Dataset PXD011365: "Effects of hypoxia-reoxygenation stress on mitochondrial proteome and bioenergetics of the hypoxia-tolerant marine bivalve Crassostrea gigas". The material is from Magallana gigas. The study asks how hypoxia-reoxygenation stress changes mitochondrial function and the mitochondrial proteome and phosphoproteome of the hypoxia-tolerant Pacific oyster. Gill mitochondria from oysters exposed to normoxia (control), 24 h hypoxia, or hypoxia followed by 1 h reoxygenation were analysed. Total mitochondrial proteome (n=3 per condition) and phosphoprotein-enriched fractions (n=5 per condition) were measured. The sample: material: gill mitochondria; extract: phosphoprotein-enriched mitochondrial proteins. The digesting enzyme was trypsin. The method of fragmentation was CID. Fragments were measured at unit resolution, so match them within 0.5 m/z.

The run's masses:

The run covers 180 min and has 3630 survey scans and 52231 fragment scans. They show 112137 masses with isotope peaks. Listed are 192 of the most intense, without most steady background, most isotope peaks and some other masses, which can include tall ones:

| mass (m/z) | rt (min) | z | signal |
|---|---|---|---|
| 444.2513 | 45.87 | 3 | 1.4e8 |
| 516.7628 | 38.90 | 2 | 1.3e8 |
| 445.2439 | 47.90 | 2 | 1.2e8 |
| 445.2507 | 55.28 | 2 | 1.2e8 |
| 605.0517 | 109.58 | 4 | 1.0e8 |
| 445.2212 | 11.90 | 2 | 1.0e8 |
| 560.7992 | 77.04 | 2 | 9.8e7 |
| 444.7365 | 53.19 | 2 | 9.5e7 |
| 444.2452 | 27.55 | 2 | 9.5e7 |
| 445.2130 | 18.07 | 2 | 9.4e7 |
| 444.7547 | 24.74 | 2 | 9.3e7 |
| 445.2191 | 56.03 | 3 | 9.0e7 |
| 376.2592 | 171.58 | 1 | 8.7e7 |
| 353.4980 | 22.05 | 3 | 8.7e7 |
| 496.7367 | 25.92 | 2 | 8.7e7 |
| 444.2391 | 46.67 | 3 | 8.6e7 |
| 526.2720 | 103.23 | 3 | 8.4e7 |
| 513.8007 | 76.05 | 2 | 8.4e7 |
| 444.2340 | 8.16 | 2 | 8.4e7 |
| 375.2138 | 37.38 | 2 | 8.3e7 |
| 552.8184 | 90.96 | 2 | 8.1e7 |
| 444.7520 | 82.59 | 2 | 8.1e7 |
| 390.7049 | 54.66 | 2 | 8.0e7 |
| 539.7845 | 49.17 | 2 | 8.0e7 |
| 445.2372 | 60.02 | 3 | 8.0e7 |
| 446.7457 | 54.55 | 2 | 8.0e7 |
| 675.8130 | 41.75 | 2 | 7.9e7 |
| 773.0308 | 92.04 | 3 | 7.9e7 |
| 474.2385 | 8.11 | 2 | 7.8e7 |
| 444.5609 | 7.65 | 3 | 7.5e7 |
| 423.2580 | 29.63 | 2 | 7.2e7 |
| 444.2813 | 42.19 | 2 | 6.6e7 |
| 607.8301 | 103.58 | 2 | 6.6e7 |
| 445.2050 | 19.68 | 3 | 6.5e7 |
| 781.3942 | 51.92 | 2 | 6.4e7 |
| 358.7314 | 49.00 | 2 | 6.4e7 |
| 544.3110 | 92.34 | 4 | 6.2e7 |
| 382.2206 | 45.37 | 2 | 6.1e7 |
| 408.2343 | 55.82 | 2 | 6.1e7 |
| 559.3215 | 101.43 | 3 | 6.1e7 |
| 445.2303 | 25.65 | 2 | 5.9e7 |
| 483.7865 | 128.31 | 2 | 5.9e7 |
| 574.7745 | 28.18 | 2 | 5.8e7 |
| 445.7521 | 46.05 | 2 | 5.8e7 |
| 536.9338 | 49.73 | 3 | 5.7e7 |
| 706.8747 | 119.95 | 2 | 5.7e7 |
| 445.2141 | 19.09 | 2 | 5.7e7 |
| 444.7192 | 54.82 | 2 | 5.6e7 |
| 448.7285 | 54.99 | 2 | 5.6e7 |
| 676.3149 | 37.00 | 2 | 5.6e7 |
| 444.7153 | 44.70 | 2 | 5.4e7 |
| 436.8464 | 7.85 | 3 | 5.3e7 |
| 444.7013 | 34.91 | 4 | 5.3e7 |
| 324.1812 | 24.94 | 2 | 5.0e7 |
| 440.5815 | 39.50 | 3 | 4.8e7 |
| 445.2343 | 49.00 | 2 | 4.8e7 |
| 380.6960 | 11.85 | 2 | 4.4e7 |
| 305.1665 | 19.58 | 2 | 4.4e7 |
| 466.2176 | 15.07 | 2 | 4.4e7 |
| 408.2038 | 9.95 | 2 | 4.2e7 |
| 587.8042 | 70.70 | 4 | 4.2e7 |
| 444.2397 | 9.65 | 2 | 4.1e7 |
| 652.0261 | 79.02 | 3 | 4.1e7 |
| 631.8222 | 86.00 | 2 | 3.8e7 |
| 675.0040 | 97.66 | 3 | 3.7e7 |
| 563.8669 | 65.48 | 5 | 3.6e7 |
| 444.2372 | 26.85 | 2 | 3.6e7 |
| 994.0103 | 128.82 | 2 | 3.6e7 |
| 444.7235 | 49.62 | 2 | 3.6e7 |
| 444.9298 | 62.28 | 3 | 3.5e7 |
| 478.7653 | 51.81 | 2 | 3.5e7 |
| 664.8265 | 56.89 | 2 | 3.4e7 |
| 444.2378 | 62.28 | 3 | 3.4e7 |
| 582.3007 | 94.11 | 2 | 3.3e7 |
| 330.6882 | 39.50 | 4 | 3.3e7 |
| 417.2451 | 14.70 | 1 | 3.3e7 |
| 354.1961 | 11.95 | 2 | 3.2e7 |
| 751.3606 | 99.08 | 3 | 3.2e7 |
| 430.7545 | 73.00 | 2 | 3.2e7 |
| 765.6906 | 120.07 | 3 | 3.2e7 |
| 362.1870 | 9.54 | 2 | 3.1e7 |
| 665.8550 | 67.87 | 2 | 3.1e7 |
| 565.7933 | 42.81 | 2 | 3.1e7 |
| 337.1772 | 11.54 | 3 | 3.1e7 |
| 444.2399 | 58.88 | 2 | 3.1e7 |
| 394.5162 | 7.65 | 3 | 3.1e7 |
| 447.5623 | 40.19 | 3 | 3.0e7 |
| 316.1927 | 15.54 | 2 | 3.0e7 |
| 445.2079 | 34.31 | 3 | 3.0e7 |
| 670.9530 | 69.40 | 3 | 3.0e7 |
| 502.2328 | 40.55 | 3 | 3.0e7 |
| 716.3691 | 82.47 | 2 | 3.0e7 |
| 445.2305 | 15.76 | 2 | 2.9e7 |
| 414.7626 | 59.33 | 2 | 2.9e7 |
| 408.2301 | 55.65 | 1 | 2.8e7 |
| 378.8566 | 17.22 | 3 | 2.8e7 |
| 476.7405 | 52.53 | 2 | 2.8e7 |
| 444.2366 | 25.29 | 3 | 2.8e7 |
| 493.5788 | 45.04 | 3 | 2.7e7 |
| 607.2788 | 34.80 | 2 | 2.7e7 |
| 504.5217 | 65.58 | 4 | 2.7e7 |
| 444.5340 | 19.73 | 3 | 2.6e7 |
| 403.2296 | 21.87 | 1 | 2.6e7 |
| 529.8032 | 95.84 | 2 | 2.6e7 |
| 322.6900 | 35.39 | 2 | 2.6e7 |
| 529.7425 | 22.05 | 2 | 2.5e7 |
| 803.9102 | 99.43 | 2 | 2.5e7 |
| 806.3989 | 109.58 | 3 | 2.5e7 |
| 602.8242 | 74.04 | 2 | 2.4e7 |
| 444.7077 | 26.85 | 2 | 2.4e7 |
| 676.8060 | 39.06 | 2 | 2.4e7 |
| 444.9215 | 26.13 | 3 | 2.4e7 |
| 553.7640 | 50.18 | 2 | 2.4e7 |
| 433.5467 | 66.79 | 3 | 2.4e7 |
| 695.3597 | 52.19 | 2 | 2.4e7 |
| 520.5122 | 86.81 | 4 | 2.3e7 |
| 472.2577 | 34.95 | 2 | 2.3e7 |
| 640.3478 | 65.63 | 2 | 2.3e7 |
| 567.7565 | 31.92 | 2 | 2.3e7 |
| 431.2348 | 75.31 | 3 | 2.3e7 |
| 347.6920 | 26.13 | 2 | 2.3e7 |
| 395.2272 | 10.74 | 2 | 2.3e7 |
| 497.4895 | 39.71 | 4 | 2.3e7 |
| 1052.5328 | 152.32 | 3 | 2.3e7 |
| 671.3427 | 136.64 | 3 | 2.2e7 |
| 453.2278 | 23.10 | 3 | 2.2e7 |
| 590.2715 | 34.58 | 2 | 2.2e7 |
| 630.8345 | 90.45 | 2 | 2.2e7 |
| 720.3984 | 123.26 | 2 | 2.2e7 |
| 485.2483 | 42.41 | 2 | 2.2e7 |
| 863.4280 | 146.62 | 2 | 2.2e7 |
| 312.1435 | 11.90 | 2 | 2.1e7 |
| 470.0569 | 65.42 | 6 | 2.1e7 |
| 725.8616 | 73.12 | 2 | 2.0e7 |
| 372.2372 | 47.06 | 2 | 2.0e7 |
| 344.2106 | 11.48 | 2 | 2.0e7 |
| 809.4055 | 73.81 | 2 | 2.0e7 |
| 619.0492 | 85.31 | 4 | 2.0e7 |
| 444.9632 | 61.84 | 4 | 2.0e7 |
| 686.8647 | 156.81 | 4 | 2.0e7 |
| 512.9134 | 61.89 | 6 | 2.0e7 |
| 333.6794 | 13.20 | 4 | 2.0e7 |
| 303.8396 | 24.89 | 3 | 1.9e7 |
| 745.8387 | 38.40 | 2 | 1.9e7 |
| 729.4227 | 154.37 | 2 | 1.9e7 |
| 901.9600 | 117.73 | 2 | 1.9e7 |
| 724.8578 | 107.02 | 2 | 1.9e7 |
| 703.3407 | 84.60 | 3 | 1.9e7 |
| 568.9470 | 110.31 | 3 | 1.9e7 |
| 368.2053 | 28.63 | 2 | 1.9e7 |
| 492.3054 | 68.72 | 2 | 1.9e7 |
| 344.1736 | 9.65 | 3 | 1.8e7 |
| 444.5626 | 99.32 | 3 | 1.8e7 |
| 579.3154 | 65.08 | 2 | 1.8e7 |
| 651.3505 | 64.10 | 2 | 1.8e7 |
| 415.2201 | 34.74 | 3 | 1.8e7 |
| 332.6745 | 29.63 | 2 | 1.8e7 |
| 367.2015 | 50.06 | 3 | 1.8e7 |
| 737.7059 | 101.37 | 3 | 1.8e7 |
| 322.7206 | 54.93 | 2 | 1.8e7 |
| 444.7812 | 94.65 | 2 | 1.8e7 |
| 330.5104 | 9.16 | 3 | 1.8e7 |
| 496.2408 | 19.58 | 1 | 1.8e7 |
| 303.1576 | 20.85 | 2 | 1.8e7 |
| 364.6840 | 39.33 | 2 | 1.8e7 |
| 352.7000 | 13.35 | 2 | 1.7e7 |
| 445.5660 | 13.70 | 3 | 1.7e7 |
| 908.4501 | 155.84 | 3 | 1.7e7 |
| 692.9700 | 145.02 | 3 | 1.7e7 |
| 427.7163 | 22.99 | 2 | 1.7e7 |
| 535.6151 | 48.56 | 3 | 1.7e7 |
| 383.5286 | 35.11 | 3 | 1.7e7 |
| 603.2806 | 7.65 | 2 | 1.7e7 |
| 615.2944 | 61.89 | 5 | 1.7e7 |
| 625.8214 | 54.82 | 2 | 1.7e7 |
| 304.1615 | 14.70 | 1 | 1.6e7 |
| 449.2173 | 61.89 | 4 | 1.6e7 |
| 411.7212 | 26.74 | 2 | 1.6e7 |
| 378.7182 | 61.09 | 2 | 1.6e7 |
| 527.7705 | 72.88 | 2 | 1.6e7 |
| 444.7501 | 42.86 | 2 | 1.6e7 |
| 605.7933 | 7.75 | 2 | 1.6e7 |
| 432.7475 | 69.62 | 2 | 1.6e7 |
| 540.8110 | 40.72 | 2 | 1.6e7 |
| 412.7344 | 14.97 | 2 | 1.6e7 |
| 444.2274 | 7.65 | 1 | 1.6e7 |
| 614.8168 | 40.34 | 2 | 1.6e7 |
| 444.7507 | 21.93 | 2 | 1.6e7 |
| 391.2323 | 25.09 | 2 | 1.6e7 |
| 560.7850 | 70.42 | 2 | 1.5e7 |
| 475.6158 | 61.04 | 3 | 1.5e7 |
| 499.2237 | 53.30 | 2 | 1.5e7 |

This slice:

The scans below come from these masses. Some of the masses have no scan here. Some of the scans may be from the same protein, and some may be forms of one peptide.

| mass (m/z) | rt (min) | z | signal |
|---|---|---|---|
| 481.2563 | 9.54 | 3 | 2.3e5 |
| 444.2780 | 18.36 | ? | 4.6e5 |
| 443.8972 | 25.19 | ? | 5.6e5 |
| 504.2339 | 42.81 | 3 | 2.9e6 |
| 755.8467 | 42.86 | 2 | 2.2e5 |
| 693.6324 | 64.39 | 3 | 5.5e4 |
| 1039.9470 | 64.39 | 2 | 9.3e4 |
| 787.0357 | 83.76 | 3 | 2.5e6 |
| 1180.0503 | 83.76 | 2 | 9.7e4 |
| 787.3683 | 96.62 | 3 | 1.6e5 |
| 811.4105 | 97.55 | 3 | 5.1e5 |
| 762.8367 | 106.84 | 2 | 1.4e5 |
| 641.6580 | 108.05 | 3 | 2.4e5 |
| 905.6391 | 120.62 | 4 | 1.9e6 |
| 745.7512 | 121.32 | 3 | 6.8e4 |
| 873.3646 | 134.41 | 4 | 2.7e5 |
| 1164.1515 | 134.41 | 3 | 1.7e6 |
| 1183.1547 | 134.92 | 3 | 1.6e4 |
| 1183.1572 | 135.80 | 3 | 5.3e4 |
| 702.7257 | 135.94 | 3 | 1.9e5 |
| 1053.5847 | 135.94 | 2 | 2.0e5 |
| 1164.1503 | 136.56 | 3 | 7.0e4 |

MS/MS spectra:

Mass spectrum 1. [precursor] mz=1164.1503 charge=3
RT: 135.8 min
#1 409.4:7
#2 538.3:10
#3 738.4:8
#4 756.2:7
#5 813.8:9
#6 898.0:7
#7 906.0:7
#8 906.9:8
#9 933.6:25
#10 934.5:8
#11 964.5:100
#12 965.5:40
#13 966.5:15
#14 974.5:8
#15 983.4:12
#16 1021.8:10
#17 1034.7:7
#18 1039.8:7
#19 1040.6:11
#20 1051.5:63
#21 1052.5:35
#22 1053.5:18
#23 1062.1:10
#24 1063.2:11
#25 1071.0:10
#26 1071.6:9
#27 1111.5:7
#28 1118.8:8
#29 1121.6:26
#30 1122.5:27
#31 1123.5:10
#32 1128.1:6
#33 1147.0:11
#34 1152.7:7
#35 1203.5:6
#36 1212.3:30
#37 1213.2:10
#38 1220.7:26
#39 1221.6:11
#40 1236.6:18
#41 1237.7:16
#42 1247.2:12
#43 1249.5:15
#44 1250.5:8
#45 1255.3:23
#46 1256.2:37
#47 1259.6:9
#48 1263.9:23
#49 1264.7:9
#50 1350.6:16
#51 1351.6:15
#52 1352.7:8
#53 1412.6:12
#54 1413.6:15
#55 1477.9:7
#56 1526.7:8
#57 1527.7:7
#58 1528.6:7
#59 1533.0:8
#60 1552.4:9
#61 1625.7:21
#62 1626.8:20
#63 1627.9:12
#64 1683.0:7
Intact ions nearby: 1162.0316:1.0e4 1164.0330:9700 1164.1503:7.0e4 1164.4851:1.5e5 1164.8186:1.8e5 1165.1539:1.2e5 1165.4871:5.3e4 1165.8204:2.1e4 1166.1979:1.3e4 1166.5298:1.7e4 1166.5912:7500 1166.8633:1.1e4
Possible identities:
1. SEGDFDHWFGAYNVGEDDVNNASPEEAEAYR, probability 99%
From: Uncharacterized protein (A0A8W8M9W7, Magallana gigas)
Identified fragments:
y(3) 409.4
y(4) 538.3
y(6) 738.4
y(8) 964.5
y(9) 1051.5
y(10) 1122.5
y(11) 1236.6
y(12) 1350.6
y(17)^2+ 933.6
y(18)^2+ 983.4
b(11) 1249.5
b(12) 1412.6
b(13) 1526.7
b(14) 1625.7
b(18)^2+ 1021.8
b(19)^2+ 1071.0
b(20)^2+ 1128.1
b(22)^2+ 1220.7
b(23)^2+ 1263.9
b(19)-H2O^2+ 1062.1
b(9) or y(20)^2+ 1121.6
y(8) isotope 965.5
y(9) isotope 1052.5
y(10) isotope 1123.5
y(11) isotope 1237.7
b(11) isotope 1250.5
y(12) isotope 1351.6
b(13) isotope 1527.7
b(14) isotope 1626.8

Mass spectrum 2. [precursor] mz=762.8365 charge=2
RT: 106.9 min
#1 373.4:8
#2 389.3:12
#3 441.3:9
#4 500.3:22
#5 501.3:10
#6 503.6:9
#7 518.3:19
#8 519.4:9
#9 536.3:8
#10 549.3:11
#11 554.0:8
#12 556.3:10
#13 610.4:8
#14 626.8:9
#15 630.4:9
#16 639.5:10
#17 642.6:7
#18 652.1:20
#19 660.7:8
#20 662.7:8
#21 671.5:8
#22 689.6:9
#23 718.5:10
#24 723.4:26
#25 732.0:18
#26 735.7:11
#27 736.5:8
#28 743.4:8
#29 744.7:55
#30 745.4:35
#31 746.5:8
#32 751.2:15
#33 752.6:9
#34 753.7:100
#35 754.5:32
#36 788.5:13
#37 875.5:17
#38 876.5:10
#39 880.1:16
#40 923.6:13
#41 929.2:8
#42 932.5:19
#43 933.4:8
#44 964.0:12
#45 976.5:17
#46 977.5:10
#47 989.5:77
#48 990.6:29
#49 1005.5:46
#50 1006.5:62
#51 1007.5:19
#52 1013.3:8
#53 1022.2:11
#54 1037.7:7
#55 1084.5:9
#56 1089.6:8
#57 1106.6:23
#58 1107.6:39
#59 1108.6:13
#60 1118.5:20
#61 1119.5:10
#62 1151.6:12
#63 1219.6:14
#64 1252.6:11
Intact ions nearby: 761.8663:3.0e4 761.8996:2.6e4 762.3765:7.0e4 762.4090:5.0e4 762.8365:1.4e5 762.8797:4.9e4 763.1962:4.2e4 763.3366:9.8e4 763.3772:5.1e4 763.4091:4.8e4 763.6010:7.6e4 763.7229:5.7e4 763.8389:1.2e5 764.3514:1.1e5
Possible identities:
1. FGTTEGGSTMDFFK, probability 99%
From: Glutamate receptor, ionotropic kainate 2 (CGI_10006845, K1PEX2, Magallana gigas)
Identified fragments:
y(3) 441.3
y(4) 556.3
y(6) 788.5
y(7) 875.5
y(8) 932.5
y(9) 989.5
y(10) 1118.5
y(11) 1219.6
y(11)^2+ 610.4
y(12)^2+ 660.7
y(13)^2+ 689.6
b(5) 536.3
b(11) 1084.5
b(4)-H2O 389.3
b(5)-H2O 518.3
prec-H2O^2+ 753.7
y(7) isotope 876.5
y(8) isotope 933.4
y(9) isotope 990.6
y(10) isotope 1119.5

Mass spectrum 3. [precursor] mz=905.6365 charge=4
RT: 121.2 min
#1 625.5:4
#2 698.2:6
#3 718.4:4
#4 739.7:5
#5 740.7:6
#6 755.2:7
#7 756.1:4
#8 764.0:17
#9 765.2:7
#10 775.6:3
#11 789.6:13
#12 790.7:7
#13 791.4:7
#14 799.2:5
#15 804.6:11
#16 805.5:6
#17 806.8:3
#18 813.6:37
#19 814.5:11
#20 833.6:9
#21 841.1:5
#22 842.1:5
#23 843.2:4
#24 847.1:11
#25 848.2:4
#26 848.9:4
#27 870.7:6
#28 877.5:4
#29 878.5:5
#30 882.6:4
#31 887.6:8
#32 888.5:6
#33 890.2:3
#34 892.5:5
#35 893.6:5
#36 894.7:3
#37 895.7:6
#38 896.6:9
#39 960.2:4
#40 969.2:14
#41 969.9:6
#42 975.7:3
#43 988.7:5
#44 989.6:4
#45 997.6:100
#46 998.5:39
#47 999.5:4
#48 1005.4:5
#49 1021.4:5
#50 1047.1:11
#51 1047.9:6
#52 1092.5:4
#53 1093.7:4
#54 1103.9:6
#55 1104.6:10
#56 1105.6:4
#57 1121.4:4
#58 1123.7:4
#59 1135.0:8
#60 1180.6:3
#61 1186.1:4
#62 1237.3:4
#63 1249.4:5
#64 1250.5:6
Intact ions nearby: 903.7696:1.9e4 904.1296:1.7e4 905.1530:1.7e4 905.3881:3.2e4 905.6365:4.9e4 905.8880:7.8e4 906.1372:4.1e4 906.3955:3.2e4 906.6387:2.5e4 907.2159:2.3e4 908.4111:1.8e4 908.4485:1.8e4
Possible identities:
1. SEGDFDHWFGAYNVGEDDVNNASPEEAEAYRK as its M+1 isotope, probability 50%
2. SEGDFDHWFGAYNVGEDDVNN[+0.9840]ASPEEAEAYRK, probability 10%
3. SEGDFDHWFGAYN[+0.9840]VGEDDVNNASPEEAEAYRK, probability 10%
4. SEGDFDHWFGAYNVGEDDVN[+0.9840]NASPEEAEAYRK, probability 10%
5. none of these, probability 20%
From: Uncharacterized protein (A0A8W8M9W7, Magallana gigas)
Identified fragments (best match):
y(9) 1092.5
y(14)^2+ 789.6
y(15)^2+ 847.1
y(17)^2+ 969.2
y(18)^2+ 997.6
y(19)^2+ 1047.1
y(23)^3+ 833.6
y(30)^3+ 1135.0
b(9) 1121.4
b(11) 1249.4
b(13)^2+ 764.0
b(14)^2+ 813.6

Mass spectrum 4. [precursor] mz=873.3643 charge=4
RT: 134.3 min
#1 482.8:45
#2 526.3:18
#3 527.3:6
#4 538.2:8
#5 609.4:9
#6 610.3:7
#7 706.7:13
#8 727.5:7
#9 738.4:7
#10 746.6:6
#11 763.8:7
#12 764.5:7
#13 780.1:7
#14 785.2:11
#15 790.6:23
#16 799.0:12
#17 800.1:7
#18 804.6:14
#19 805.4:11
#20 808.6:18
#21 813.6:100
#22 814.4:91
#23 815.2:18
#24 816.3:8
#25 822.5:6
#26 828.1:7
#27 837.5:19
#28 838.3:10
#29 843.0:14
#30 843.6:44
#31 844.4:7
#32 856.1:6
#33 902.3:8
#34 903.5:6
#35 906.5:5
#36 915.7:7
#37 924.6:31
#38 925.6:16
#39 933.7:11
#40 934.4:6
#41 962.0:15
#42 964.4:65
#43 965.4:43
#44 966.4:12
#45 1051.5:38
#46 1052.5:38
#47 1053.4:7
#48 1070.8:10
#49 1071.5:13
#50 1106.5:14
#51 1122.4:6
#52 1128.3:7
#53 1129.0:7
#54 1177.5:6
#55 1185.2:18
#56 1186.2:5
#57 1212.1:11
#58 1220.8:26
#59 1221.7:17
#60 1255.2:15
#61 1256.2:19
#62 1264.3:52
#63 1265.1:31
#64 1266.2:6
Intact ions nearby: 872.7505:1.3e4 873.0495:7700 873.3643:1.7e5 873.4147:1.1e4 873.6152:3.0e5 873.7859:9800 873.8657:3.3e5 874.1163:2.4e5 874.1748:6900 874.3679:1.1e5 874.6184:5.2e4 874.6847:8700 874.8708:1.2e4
The same neutral mass as scan 1, at another charge, but 2 min earlier. The peaks in common include scan 1's b(22)^2+, b(23)^2+, y(4), y(6), y(8), y(9), y(10) and y(17)^2+.
Possible identities:
1. SEGDFDHWFGAYNVGEDDVNNASPEEAEAYR, probability 90%
From: Uncharacterized protein (A0A8W8M9W7, Magallana gigas)
Identified fragments:
y(4) 538.2
y(5) 609.4
y(6) 738.4
y(8) 964.4
y(8)^2+ 482.8
y(9) 1051.5
y(9)^2+ 526.3
y(10) 1122.4
y(17)^2+ 933.7
b(12)^2+ 706.7
b(13)^2+ 763.8
b(14)^2+ 813.6
b(16)^2+ 906.5
b(19)^2+ 1070.8
b(20)^2+ 1128.3
b(21)^2+ 1185.2
b(22)^2+ 1220.8
b(23)^2+ 1264.3
b(23)-H2O^2+ 1255.2
y(8) isotope 965.4

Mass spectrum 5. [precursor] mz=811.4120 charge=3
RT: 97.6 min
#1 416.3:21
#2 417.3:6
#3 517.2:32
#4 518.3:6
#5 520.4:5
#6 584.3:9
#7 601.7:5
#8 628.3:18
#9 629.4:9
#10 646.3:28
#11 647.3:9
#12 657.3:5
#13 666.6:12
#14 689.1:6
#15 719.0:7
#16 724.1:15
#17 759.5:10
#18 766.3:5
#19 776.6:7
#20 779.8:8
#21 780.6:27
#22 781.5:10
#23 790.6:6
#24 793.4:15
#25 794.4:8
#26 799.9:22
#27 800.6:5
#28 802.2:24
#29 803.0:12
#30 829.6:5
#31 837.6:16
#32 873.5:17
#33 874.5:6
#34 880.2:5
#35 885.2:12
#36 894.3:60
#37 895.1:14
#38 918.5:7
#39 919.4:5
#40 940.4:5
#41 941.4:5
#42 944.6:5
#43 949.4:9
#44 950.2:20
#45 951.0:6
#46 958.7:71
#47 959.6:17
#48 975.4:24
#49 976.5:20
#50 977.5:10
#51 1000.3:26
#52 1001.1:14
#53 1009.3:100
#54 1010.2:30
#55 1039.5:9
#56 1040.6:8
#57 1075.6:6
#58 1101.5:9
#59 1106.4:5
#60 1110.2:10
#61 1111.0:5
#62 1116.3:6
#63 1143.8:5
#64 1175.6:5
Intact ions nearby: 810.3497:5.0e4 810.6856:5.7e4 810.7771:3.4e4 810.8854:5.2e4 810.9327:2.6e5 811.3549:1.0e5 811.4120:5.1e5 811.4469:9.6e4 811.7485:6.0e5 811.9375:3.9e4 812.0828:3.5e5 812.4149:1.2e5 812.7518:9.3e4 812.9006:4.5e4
Possible identities:
1. NVTLRPSTAVYEDLNIETPDGK, probability 99%
From: Ribosome-recycling factor, mitochondrial (A0A8W8L9J6, Magallana gigas)
Identified fragments:
y(4) 416.3
y(5) 517.2
y(6) 646.3
y(7) 759.5
y(8) 873.5
y(10) 1101.5
y(20)^2+ 1110.2
b(5) 584.3
b(9) 940.4
b(10) 1039.5
b(10)^2+ 520.4
b(12)^2+ 666.6
b(13)^2+ 724.1
b(14)^2+ 780.6
b(15)^2+ 837.6
b(16)^2+ 894.3
b(17)^2+ 958.7
b(18)^2+ 1009.3
b(21)^2+ 1143.8
y(6)-H2O 628.3
b(16)-H2O^2+ 885.2
b(18)-H2O^2+ 1000.3
y(4) isotope 417.3
y(5) isotope 518.3
y(6)-H2O isotope 629.4
y(6) isotope 647.3
y(8) isotope 874.5

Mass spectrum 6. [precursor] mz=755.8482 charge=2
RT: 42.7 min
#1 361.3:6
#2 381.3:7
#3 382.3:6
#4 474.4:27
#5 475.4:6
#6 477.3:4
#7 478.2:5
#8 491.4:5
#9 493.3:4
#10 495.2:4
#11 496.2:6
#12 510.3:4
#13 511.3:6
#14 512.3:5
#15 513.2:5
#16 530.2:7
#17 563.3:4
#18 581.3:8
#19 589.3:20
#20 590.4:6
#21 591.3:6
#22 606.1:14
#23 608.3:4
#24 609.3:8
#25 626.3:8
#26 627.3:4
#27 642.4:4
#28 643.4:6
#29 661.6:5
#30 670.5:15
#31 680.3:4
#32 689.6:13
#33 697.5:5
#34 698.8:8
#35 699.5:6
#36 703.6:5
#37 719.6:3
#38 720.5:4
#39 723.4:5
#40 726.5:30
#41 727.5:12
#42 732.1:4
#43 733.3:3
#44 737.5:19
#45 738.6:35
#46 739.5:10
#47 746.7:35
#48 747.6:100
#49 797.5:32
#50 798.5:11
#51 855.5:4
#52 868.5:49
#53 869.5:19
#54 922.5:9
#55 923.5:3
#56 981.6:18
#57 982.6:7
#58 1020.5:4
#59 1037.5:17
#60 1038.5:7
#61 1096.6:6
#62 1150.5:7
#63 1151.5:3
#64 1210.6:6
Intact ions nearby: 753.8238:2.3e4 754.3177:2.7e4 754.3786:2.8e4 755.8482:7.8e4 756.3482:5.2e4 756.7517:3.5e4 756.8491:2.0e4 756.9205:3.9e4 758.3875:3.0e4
Possible identities:
1. NGENDIAAHDIGER, probability 99%
From: Uncharacterized protein (A0A8W8M9W7, Magallana gigas)
Identified fragments:
y(3) 361.3
y(4) 474.4
y(5) 589.3
y(6) 726.5
y(7) 797.5
y(8) 868.5
y(9) 981.6
y(9)^2+ 491.4
y(10) 1096.6
y(11) 1210.6
y(11)^2+ 606.1
y(12)^2+ 670.5
y(13)^2+ 698.8
b(5) 530.2
b(6) 643.4
b(9) 922.5
b(10) 1037.5
b(11) 1150.5
b(5)-NH3 513.2
b(6)-NH3 626.3
b(10)-NH3 1020.5
prec-H2O^2+ 746.7
y(4) isotope 475.4
y(5) isotope 590.4
b(6)-NH3 isotope 627.3
y(6) isotope 727.5
y(7) isotope 798.5
y(8) isotope 869.5
b(9) isotope 923.5
y(9) isotope 982.6
b(10) isotope 1038.5
b(11) isotope 1151.5

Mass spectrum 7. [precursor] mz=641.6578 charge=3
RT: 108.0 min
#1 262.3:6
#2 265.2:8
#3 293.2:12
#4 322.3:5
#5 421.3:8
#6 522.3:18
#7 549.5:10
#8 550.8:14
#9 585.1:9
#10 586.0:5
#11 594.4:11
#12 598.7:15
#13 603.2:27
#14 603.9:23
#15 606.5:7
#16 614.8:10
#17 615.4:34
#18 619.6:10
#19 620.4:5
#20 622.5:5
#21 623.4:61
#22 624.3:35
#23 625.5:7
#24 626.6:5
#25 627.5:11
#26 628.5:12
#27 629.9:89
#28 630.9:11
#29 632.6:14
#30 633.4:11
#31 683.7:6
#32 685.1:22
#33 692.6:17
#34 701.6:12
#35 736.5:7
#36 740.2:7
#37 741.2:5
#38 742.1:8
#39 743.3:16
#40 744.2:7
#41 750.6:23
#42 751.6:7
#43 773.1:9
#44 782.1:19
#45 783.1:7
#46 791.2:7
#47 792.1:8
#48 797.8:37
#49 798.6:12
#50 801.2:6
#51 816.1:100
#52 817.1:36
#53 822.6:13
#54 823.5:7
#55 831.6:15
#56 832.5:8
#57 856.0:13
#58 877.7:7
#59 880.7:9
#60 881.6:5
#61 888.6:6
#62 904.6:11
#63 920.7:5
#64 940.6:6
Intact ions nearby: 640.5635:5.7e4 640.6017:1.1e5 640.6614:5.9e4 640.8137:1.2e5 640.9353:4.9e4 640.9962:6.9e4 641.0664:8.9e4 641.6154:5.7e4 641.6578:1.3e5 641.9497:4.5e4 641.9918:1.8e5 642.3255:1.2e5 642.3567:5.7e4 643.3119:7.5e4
Possible identities:
1. FNVLEHGSTDSLTTVFR, probability 99%
From: Integrin alpha first immunoglubulin-like domain-containing protein (A0A8W8MF58, Magallana gigas)
Identified fragments:
y(2) 322.3
y(3) 421.3
y(4) 522.3
y(5) 623.4
y(6) 736.5
y(14)^2+ 782.1
y(15)^2+ 831.6
y(16)^2+ 888.6
b(2) 262.3
b(5) 603.2
b(10)^2+ 550.8
b(11)^2+ 594.4
b(13)^2+ 701.6
y(14)-H2O^2+ 773.1

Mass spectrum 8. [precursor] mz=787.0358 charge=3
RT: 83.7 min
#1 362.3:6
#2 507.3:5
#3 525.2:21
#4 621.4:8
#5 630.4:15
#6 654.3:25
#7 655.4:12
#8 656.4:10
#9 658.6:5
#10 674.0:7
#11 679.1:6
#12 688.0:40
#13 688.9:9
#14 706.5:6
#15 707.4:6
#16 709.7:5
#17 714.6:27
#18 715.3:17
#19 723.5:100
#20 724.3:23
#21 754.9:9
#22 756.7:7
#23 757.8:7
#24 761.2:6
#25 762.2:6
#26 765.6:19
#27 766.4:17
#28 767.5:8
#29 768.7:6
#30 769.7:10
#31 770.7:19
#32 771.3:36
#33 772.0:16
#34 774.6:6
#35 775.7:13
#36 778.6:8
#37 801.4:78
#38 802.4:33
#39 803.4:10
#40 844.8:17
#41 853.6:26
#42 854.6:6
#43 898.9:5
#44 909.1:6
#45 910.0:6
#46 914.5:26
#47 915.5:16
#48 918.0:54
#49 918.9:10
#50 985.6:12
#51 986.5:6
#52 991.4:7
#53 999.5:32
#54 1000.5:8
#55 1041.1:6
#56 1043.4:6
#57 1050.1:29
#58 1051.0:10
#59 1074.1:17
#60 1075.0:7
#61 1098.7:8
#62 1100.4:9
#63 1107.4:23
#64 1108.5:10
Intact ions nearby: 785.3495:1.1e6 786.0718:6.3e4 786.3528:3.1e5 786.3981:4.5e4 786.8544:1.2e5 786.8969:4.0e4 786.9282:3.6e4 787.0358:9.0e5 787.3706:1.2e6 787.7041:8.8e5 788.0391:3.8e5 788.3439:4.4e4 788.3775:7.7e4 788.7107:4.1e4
Possible identities:
1. VLNSNKEEESEDAIFEYTNK, probability 99%
From: Ribosome-recycling factor, mitochondrial (A0A8W8L9J6, Magallana gigas)
Identified fragments:
y(3) 362.3
y(4) 525.2
y(5) 654.3
y(6) 801.4
y(8) 985.6
y(9) 1100.4
y(18)^2+ 1074.1
b(9) 1043.4
b(11)^2+ 630.4
b(12)^2+ 688.0
b(15)^2+ 853.6
b(16)^2+ 918.0
b(17)^2+ 999.5
b(18)^2+ 1050.1
b(19)^2+ 1107.4
y(4)-H2O 507.3
b(11)-H2O^2+ 621.4
y(12)^2+ or b(13)^2+ 723.5
b(14)-H2O^2+ or b(14)-NH3^2+ 771.3
y(7) or b(8) 914.5
y(5) isotope 655.4
y(6) isotope 802.4
y(8) isotope 986.5

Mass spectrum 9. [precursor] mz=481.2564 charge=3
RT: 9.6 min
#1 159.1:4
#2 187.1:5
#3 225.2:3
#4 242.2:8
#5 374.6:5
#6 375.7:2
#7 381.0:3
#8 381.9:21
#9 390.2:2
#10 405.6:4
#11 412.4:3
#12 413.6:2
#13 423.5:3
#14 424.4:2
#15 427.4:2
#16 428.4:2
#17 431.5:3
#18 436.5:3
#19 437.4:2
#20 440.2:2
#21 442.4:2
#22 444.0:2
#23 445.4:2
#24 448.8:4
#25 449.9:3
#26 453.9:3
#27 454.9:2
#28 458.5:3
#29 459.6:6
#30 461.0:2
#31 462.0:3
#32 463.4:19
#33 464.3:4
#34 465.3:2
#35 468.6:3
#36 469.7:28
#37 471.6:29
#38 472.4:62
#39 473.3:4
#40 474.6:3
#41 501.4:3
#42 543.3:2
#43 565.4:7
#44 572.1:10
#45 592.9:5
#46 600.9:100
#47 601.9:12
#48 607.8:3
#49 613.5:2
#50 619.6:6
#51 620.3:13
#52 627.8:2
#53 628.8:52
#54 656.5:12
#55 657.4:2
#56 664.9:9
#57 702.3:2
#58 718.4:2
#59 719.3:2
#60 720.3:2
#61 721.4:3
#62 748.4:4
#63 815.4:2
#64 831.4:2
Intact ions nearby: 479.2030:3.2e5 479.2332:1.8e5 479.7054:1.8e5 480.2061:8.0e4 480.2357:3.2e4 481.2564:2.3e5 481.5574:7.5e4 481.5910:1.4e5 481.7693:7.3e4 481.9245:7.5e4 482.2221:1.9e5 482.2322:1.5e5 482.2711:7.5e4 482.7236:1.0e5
Possible identities:
1. LQAQMQNKPQQK, probability 65%
2. none of these, probability 35%
From: Constitutive coactivator of PPAR-gamma-like protein 1-like protein (CGI_10003331, K1PD57, Magallana gigas), if the peptide is right
Identified fragments:
y(5) 628.8
y(8)^2+ 501.4
y(9)^2+ 565.4
y(10)^2+ 600.9
y(11)^2+ 664.9
b(2) 242.2
b(5) 572.1
b(8)^2+ 471.6
y(11)-NH3^2+ 656.5

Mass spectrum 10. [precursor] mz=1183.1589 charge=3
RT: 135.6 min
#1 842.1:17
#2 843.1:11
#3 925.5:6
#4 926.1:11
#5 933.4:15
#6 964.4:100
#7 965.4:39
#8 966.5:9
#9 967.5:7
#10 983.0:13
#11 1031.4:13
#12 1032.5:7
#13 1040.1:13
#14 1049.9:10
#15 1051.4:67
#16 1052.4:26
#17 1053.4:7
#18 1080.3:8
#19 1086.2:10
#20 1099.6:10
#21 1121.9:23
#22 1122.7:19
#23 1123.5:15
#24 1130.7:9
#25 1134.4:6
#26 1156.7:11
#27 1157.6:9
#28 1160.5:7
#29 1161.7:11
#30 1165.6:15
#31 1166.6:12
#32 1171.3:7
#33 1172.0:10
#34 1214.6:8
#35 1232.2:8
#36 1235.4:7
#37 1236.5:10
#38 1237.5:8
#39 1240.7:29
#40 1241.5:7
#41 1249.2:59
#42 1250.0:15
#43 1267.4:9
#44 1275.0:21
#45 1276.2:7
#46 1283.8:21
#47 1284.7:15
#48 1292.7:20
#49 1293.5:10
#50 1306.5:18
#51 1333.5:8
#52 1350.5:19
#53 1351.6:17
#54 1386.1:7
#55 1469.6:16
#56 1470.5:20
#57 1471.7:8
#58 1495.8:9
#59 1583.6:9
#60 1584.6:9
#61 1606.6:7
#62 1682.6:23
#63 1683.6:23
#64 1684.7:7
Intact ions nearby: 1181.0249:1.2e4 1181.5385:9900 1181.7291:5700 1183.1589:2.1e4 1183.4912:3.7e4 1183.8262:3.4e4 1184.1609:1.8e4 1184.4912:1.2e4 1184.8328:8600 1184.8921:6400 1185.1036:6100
Possible identities: none found

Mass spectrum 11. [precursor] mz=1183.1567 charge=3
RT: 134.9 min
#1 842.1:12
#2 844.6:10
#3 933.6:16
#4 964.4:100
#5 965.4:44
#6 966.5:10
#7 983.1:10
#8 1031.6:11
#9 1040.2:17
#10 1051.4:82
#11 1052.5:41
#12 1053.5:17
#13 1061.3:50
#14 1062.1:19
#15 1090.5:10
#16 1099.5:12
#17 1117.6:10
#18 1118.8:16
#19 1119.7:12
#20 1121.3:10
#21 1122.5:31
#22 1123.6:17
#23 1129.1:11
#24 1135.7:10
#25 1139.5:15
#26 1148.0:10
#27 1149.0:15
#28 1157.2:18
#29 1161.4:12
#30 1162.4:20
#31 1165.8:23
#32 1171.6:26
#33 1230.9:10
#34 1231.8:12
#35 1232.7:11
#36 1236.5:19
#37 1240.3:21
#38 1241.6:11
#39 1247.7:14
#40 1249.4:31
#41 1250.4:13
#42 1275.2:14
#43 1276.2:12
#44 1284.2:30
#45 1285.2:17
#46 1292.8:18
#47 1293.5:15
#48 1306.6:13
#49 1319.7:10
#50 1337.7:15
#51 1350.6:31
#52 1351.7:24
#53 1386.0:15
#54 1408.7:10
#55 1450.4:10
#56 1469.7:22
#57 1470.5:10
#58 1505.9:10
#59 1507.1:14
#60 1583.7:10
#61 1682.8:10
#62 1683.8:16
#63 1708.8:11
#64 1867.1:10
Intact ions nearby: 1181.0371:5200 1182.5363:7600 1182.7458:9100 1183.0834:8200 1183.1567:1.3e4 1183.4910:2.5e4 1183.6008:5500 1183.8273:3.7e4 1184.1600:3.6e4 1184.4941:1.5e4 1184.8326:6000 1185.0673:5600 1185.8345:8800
Possible identities:
1. SEGDFDH[+57.0215]WFGAYNVGEDDVNNASPEEAEAYR, probability 30%
2. [+57.0215]-SEGDFDHWFGAYNVGEDDVNNASPEEAEAYR, probability 15%
3. SEGDFD[+57.0215]HWFGAYNVGEDDVNNASPEEAEAYR, probability 10%
4. SEGD[+57.0215]FDHWFGAYNVGEDDVNNASPEEAEAYR, probability 10%
5. none of these, probability 35%
From: Uncharacterized protein (A0A8W8M9W7, Magallana gigas), if the peptide is right
Identified fragments (best match):
y(8) 964.4
y(9) 1051.4
y(10) 1122.5
y(11) 1236.5
y(12) 1350.6
y(17)^2+ 933.6
y(18)^2+ 983.1
y(19)^2+ 1040.2
y(21)^2+ 1157.2
y(26)^2+ 1507.1
b(11) 1306.6
b(12) 1469.7
b(13) 1583.7
b(14) 1682.8
b(14)^2+ 842.1
b(19)^2+ 1099.5
b(22)^2+ 1249.4
b(23)^2+ 1292.8
b(19)-H2O^2+ 1090.5
y(8) isotope 965.4
y(9) isotope 1052.5
y(10) isotope 1123.6
y(12) isotope 1351.7
b(12) isotope 1470.5

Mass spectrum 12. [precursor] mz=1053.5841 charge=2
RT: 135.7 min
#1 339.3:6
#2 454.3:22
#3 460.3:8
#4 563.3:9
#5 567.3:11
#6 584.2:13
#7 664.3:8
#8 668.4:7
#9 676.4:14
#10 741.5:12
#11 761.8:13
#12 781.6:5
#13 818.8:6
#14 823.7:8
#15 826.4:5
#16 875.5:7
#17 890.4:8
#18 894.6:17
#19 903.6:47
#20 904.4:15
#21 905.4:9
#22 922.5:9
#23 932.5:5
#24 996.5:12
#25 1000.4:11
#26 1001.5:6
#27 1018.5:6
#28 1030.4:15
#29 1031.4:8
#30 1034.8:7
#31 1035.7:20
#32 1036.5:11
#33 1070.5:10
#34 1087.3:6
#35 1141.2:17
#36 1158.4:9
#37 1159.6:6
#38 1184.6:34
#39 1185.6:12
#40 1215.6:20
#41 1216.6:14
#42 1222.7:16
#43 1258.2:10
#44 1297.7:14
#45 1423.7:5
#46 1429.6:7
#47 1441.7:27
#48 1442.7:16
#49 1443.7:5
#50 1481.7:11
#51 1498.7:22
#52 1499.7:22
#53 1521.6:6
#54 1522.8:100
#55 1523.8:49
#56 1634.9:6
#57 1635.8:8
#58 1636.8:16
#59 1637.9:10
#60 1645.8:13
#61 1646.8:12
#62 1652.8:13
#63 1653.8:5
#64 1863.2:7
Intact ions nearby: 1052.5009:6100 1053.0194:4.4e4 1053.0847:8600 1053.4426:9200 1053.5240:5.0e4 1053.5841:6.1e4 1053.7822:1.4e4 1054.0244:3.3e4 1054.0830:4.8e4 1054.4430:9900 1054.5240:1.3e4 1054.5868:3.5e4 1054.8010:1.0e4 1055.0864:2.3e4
Possible identities:
1. ELNLNPQINGTMLTIPIPK, probability 99%
From: Ribosome-recycling factor, mitochondrial (A0A8W8L9J6, Magallana gigas)
Identified fragments:
y(4) 454.3
y(5) 567.3
y(6) 668.4
y(7) 781.6
y(10) 1070.5
y(11) 1184.6
y(12) 1297.7
y(14) 1522.8
y(14)^2+ 761.8
y(15) 1636.8
y(15)^2+ 818.8
y(16)^2+ 875.5
y(17)^2+ 932.5
b(5) 584.2
b(8) 922.5
b(9) 1036.5
b(15) 1652.8
y(9)-NH3 996.5
b(6)-NH3 664.3
b(9)-H2O 1018.5
b(14)-H2O 1521.6
b(15)-H2O 1634.9
b(15)-NH3 1635.8
y(11) isotope 1185.6
y(14) isotope 1523.8
y(15) isotope 1637.9
b(15) isotope 1653.8

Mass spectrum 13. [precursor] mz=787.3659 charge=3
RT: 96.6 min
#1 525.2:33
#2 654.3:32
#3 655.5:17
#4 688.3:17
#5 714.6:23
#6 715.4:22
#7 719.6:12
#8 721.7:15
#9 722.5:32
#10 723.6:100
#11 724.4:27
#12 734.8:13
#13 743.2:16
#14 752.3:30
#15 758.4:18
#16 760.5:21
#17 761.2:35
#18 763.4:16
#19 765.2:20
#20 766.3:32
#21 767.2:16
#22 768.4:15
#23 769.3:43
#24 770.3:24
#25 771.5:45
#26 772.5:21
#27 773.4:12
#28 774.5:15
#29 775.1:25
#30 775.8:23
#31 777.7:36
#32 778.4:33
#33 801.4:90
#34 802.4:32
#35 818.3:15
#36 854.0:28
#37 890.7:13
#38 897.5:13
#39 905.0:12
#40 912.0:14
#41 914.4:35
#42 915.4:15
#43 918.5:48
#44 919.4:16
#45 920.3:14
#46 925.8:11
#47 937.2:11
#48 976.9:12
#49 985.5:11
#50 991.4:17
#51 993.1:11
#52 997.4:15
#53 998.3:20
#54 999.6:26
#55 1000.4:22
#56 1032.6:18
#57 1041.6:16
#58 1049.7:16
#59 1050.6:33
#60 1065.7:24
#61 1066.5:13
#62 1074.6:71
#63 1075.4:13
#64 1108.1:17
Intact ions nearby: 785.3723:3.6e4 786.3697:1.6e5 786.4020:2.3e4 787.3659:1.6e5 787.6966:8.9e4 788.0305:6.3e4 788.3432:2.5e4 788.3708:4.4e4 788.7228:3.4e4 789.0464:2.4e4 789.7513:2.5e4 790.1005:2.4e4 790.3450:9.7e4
Possible identities:
1. VLN[+0.9840]SNKEEESEDAIFEYTNK, probability 45%
2. VLNSN[+0.9840]KEEESEDAIFEYTNK, probability 40%
3. none of these, probability 15%
From: Ribosome-recycling factor, mitochondrial (A0A8W8L9J6, Magallana gigas)
Identified fragments (best match):
y(4) 525.2
y(5) 654.3
y(6) 801.4
y(7) 914.4
y(8) 985.5
y(18)^2+ 1074.6
b(12)^2+ 688.3
b(15)^2+ 854.0
b(16)^2+ 918.5
b(18)^2+ 1050.6
y(12)^2+ or b(13)^2+ 723.6
y(6) isotope 802.4

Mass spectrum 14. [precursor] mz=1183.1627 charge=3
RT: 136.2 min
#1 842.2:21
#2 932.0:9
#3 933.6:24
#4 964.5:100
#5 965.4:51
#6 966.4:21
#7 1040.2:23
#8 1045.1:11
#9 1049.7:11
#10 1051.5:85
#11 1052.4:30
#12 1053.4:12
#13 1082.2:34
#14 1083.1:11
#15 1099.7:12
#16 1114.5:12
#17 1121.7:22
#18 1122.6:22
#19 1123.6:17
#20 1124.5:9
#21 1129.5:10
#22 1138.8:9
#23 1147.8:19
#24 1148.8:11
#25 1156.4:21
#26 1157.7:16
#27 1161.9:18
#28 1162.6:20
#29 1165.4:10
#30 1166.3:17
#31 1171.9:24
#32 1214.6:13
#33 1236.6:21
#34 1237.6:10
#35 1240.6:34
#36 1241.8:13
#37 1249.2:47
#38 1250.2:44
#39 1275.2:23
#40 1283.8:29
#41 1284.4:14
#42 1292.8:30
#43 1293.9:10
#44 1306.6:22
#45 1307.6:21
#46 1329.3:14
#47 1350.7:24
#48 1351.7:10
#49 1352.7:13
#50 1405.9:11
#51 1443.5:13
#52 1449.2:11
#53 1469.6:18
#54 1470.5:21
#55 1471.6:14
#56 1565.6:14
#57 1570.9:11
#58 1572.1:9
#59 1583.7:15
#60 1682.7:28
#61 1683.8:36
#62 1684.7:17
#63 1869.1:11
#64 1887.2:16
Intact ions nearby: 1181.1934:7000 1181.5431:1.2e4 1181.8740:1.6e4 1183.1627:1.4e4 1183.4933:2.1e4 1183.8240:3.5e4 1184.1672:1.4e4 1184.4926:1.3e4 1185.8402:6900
Possible identities:
1. SEGDFDH[+57.0215]WFGAYNVGEDDVNNASPEEAEAYR, probability 15%
2. [+57.0215]-SEGDFDHWFGAYNVGEDDVNNASPEEAEAYR, probability 10%
3. SEGD[+57.0215]FDHWFGAYNVGEDDVNNASPEEAEAYR, probability 5%
4. SEGDFD[+57.0215]HWFGAYNVGEDDVNNASPEEAEAYR, probability 5%
5. none of these, probability 65%
From: Uncharacterized protein (A0A8W8M9W7, Magallana gigas), if the peptide is right
Identified fragments (best match):
y(8) 964.5
y(9) 1051.5
y(10) 1122.6
y(11) 1236.6
y(12) 1350.7
y(17)^2+ 933.6
y(19)^2+ 1040.2
y(20)^2+ 1121.7
y(25)^2+ 1449.2
b(11) 1306.6
b(12) 1469.6
b(13) 1583.7
b(14) 1682.7
b(14)^2+ 842.2
b(19)^2+ 1099.7
b(22)^2+ 1249.2
b(23)^2+ 1292.8
b(25)^2+ 1405.9
b(13)-H2O 1565.6
b(23)-H2O^2+ 1283.8
y(8) isotope 965.4
y(9) isotope 1052.4
y(10) isotope 1123.6
y(11) isotope 1237.6
b(11) isotope 1307.6
y(12) isotope 1351.7
b(14) isotope 1683.8

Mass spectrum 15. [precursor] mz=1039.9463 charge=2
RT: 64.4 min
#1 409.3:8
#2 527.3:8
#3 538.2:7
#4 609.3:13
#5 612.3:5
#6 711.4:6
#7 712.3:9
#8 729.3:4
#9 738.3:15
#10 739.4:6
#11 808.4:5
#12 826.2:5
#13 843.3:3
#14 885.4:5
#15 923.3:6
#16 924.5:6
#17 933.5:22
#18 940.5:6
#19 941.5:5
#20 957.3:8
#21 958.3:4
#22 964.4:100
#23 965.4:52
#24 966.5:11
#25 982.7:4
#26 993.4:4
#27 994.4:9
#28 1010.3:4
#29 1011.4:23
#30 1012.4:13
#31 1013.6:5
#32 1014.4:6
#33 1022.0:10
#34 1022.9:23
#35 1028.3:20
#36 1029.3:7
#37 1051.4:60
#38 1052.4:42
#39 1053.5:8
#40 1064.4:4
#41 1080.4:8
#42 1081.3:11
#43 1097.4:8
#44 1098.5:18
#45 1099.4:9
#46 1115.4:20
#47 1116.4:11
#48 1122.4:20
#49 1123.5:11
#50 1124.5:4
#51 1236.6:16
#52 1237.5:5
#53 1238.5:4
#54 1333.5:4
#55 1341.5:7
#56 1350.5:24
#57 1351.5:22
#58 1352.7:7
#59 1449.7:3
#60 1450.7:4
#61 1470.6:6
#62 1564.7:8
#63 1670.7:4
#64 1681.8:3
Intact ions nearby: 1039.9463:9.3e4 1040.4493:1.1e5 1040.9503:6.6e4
Against scan 4, this peptide measures about 1411.55 Da lighter. The peaks in common include that scan's y(4), y(5), y(6), y(8), y(9), y(10) and y(17)^2+.
Possible identities:
1. NVGEDDVNNASPEEAEAYR, probability 99%
From: Uncharacterized protein (A0A8W8M9W7, Magallana gigas)
Identified fragments:
y(3) 409.3
y(4) 538.2
y(5) 609.3
y(6) 738.3
y(8) 964.4
y(9) 1051.4
y(10) 1122.4
y(11) 1236.6
y(12) 1350.5
y(13) 1449.7
y(14) 1564.7
y(17)^2+ 933.5
b(7) 729.3
b(8) 843.3
b(9) 957.3
b(10) 1028.3
b(11) 1115.4
b(13) 1341.5
b(14) 1470.6
b(16) 1670.7
y(12)-NH3 1333.5
b(6)-H2O 612.3
b(7)-H2O 711.4
b(7)-NH3 712.3
b(8)-NH3 826.2
b(10)-H2O 1010.3
b(10)-NH3 1011.4
b(11)-H2O 1097.4
b(11)-NH3 1098.5
y(6) isotope 739.4
b(9) isotope 958.3
y(8) isotope 965.4
b(10)-NH3 isotope 1012.4
b(10) isotope 1029.3
y(9) isotope 1052.4
b(11)-NH3 isotope 1099.4
b(11) isotope 1116.4
y(10) isotope 1123.5
y(11) isotope 1237.5
y(12) isotope 1351.5

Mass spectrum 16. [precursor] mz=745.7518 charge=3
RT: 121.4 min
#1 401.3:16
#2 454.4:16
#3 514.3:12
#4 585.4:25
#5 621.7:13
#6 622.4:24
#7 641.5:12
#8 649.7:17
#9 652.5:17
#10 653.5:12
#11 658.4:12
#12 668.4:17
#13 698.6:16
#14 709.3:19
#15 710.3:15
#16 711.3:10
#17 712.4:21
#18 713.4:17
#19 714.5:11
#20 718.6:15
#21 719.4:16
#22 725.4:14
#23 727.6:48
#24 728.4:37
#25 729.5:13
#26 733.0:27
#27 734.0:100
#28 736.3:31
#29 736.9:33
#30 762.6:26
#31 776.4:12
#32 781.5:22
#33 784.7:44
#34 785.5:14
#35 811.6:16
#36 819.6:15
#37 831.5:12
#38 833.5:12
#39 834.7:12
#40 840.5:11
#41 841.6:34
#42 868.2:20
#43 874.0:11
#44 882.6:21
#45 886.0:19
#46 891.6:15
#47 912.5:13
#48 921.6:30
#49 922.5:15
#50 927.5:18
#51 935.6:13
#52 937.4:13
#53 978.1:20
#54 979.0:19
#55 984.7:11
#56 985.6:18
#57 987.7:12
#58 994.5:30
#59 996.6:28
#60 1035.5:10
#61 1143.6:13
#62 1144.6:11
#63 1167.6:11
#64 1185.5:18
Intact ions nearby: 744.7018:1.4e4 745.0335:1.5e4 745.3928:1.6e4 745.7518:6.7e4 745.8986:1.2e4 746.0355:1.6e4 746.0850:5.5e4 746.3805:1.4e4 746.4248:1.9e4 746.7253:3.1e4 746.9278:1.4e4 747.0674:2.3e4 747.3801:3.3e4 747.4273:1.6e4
Against scan 12, the neutral mass is about 129.08 Da heavier. Recurring here: scan 12's y(4), y(6) and y(7).
Possible identities:
1. KELNLNPQIN[+0.9840]GTMLTIPIPK, probability 95%
From: Ribosome-recycling factor, mitochondrial (A0A8W8L9J6, Magallana gigas)
Identified fragments:
y(4) 454.4
y(6) 668.4
y(7) 781.5
y(8) 912.5
y(11) 1185.5
y(14)^2+ 762.6
y(15)^2+ 819.6
b(6) 712.4
b(8) 937.4
b(13)^2+ 727.6
b(14)^2+ 784.7
b(16)^2+ 891.6
b(18)^2+ or y(9)-NH3 996.6

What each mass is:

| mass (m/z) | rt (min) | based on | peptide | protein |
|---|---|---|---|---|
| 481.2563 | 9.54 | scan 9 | LQAQMQNKPQQK (uncertain) | Constitutive coactivator of PPAR-gamma-like protein 1-like protein (K1PD57), if the peptide is right |
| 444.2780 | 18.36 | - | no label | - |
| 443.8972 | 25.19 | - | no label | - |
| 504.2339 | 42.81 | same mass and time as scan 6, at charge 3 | NGENDIAAHDIGER | Uncharacterized protein (A0A8W8M9W7) |
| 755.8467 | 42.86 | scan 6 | NGENDIAAHDIGER | Uncharacterized protein (A0A8W8M9W7) |
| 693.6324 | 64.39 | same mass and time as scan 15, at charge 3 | NVGEDDVNNASPEEAEAYR | Uncharacterized protein (A0A8W8M9W7) |
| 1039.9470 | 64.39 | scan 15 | NVGEDDVNNASPEEAEAYR | Uncharacterized protein (A0A8W8M9W7) |
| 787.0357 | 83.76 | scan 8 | VLNSNKEEESEDAIFEYTNK | Ribosome-recycling factor, mitochondrial (A0A8W8L9J6) |
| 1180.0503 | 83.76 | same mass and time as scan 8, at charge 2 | VLNSNKEEESEDAIFEYTNK | Ribosome-recycling factor, mitochondrial (A0A8W8L9J6) |
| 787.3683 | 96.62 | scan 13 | VLN[+0.9840]SNKEEESEDAIFEYTNK (site uncertain) | Ribosome-recycling factor, mitochondrial (A0A8W8L9J6) |
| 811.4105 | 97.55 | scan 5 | NVTLRPSTAVYEDLNIETPDGK | Ribosome-recycling factor, mitochondrial (A0A8W8L9J6) |
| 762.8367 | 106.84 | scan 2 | FGTTEGGSTMDFFK | Glutamate receptor, ionotropic kainate 2 (K1PEX2) |
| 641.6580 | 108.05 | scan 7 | FNVLEHGSTDSLTTVFR | Integrin alpha first immunoglubulin-like domain-containing protein (A0A8W8MF58) |
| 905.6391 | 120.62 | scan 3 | SEGDFDHWFGAYNVGEDDVNNASPEEAEAYRK as its M+1 isotope (modification uncertain) | Uncharacterized protein (A0A8W8M9W7) |
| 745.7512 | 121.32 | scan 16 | KELNLNPQIN[+0.9840]GTMLTIPIPK | Ribosome-recycling factor, mitochondrial (A0A8W8L9J6) |
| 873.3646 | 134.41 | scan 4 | SEGDFDHWFGAYNVGEDDVNNASPEEAEAYR | Uncharacterized protein (A0A8W8M9W7) |
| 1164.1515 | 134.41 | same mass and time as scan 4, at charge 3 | SEGDFDHWFGAYNVGEDDVNNASPEEAEAYR | Uncharacterized protein (A0A8W8M9W7) |
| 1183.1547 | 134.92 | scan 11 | SEGDFDH[+57.0215]WFGAYNVGEDDVNNASPEEAEAYR (only a guess) | Uncharacterized protein (A0A8W8M9W7), if the peptide is right |
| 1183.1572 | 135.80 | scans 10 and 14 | SEGDFDH[+57.0215]WFGAYNVGEDDVNNASPEEAEAYR (only a guess) | Uncharacterized protein (A0A8W8M9W7), if the peptide is right |
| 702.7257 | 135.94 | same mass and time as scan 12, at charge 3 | ELNLNPQINGTMLTIPIPK | Ribosome-recycling factor, mitochondrial (A0A8W8L9J6) |
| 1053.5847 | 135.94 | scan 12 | ELNLNPQINGTMLTIPIPK | Ribosome-recycling factor, mitochondrial (A0A8W8L9J6) |
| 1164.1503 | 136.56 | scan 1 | SEGDFDHWFGAYNVGEDDVNNASPEEAEAYR | Uncharacterized protein (A0A8W8M9W7) |

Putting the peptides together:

- Scans 1, 3, 4, 6 and 15: 4 peptides of Uncharacterized protein (A0A8W8M9W7, Magallana gigas). These scans cover residues 22-53 and 97-110 of its 388 residues. Scans 11 and 14 may belong here too.
- Scans 5, 8, 12, 13 and 16: 4 peptides of Ribosome-recycling factor, mitochondrial (A0A8W8L9J6, Magallana gigas). These scans cover residues 138-159, 195-214 and 248-267 of its 292 residues.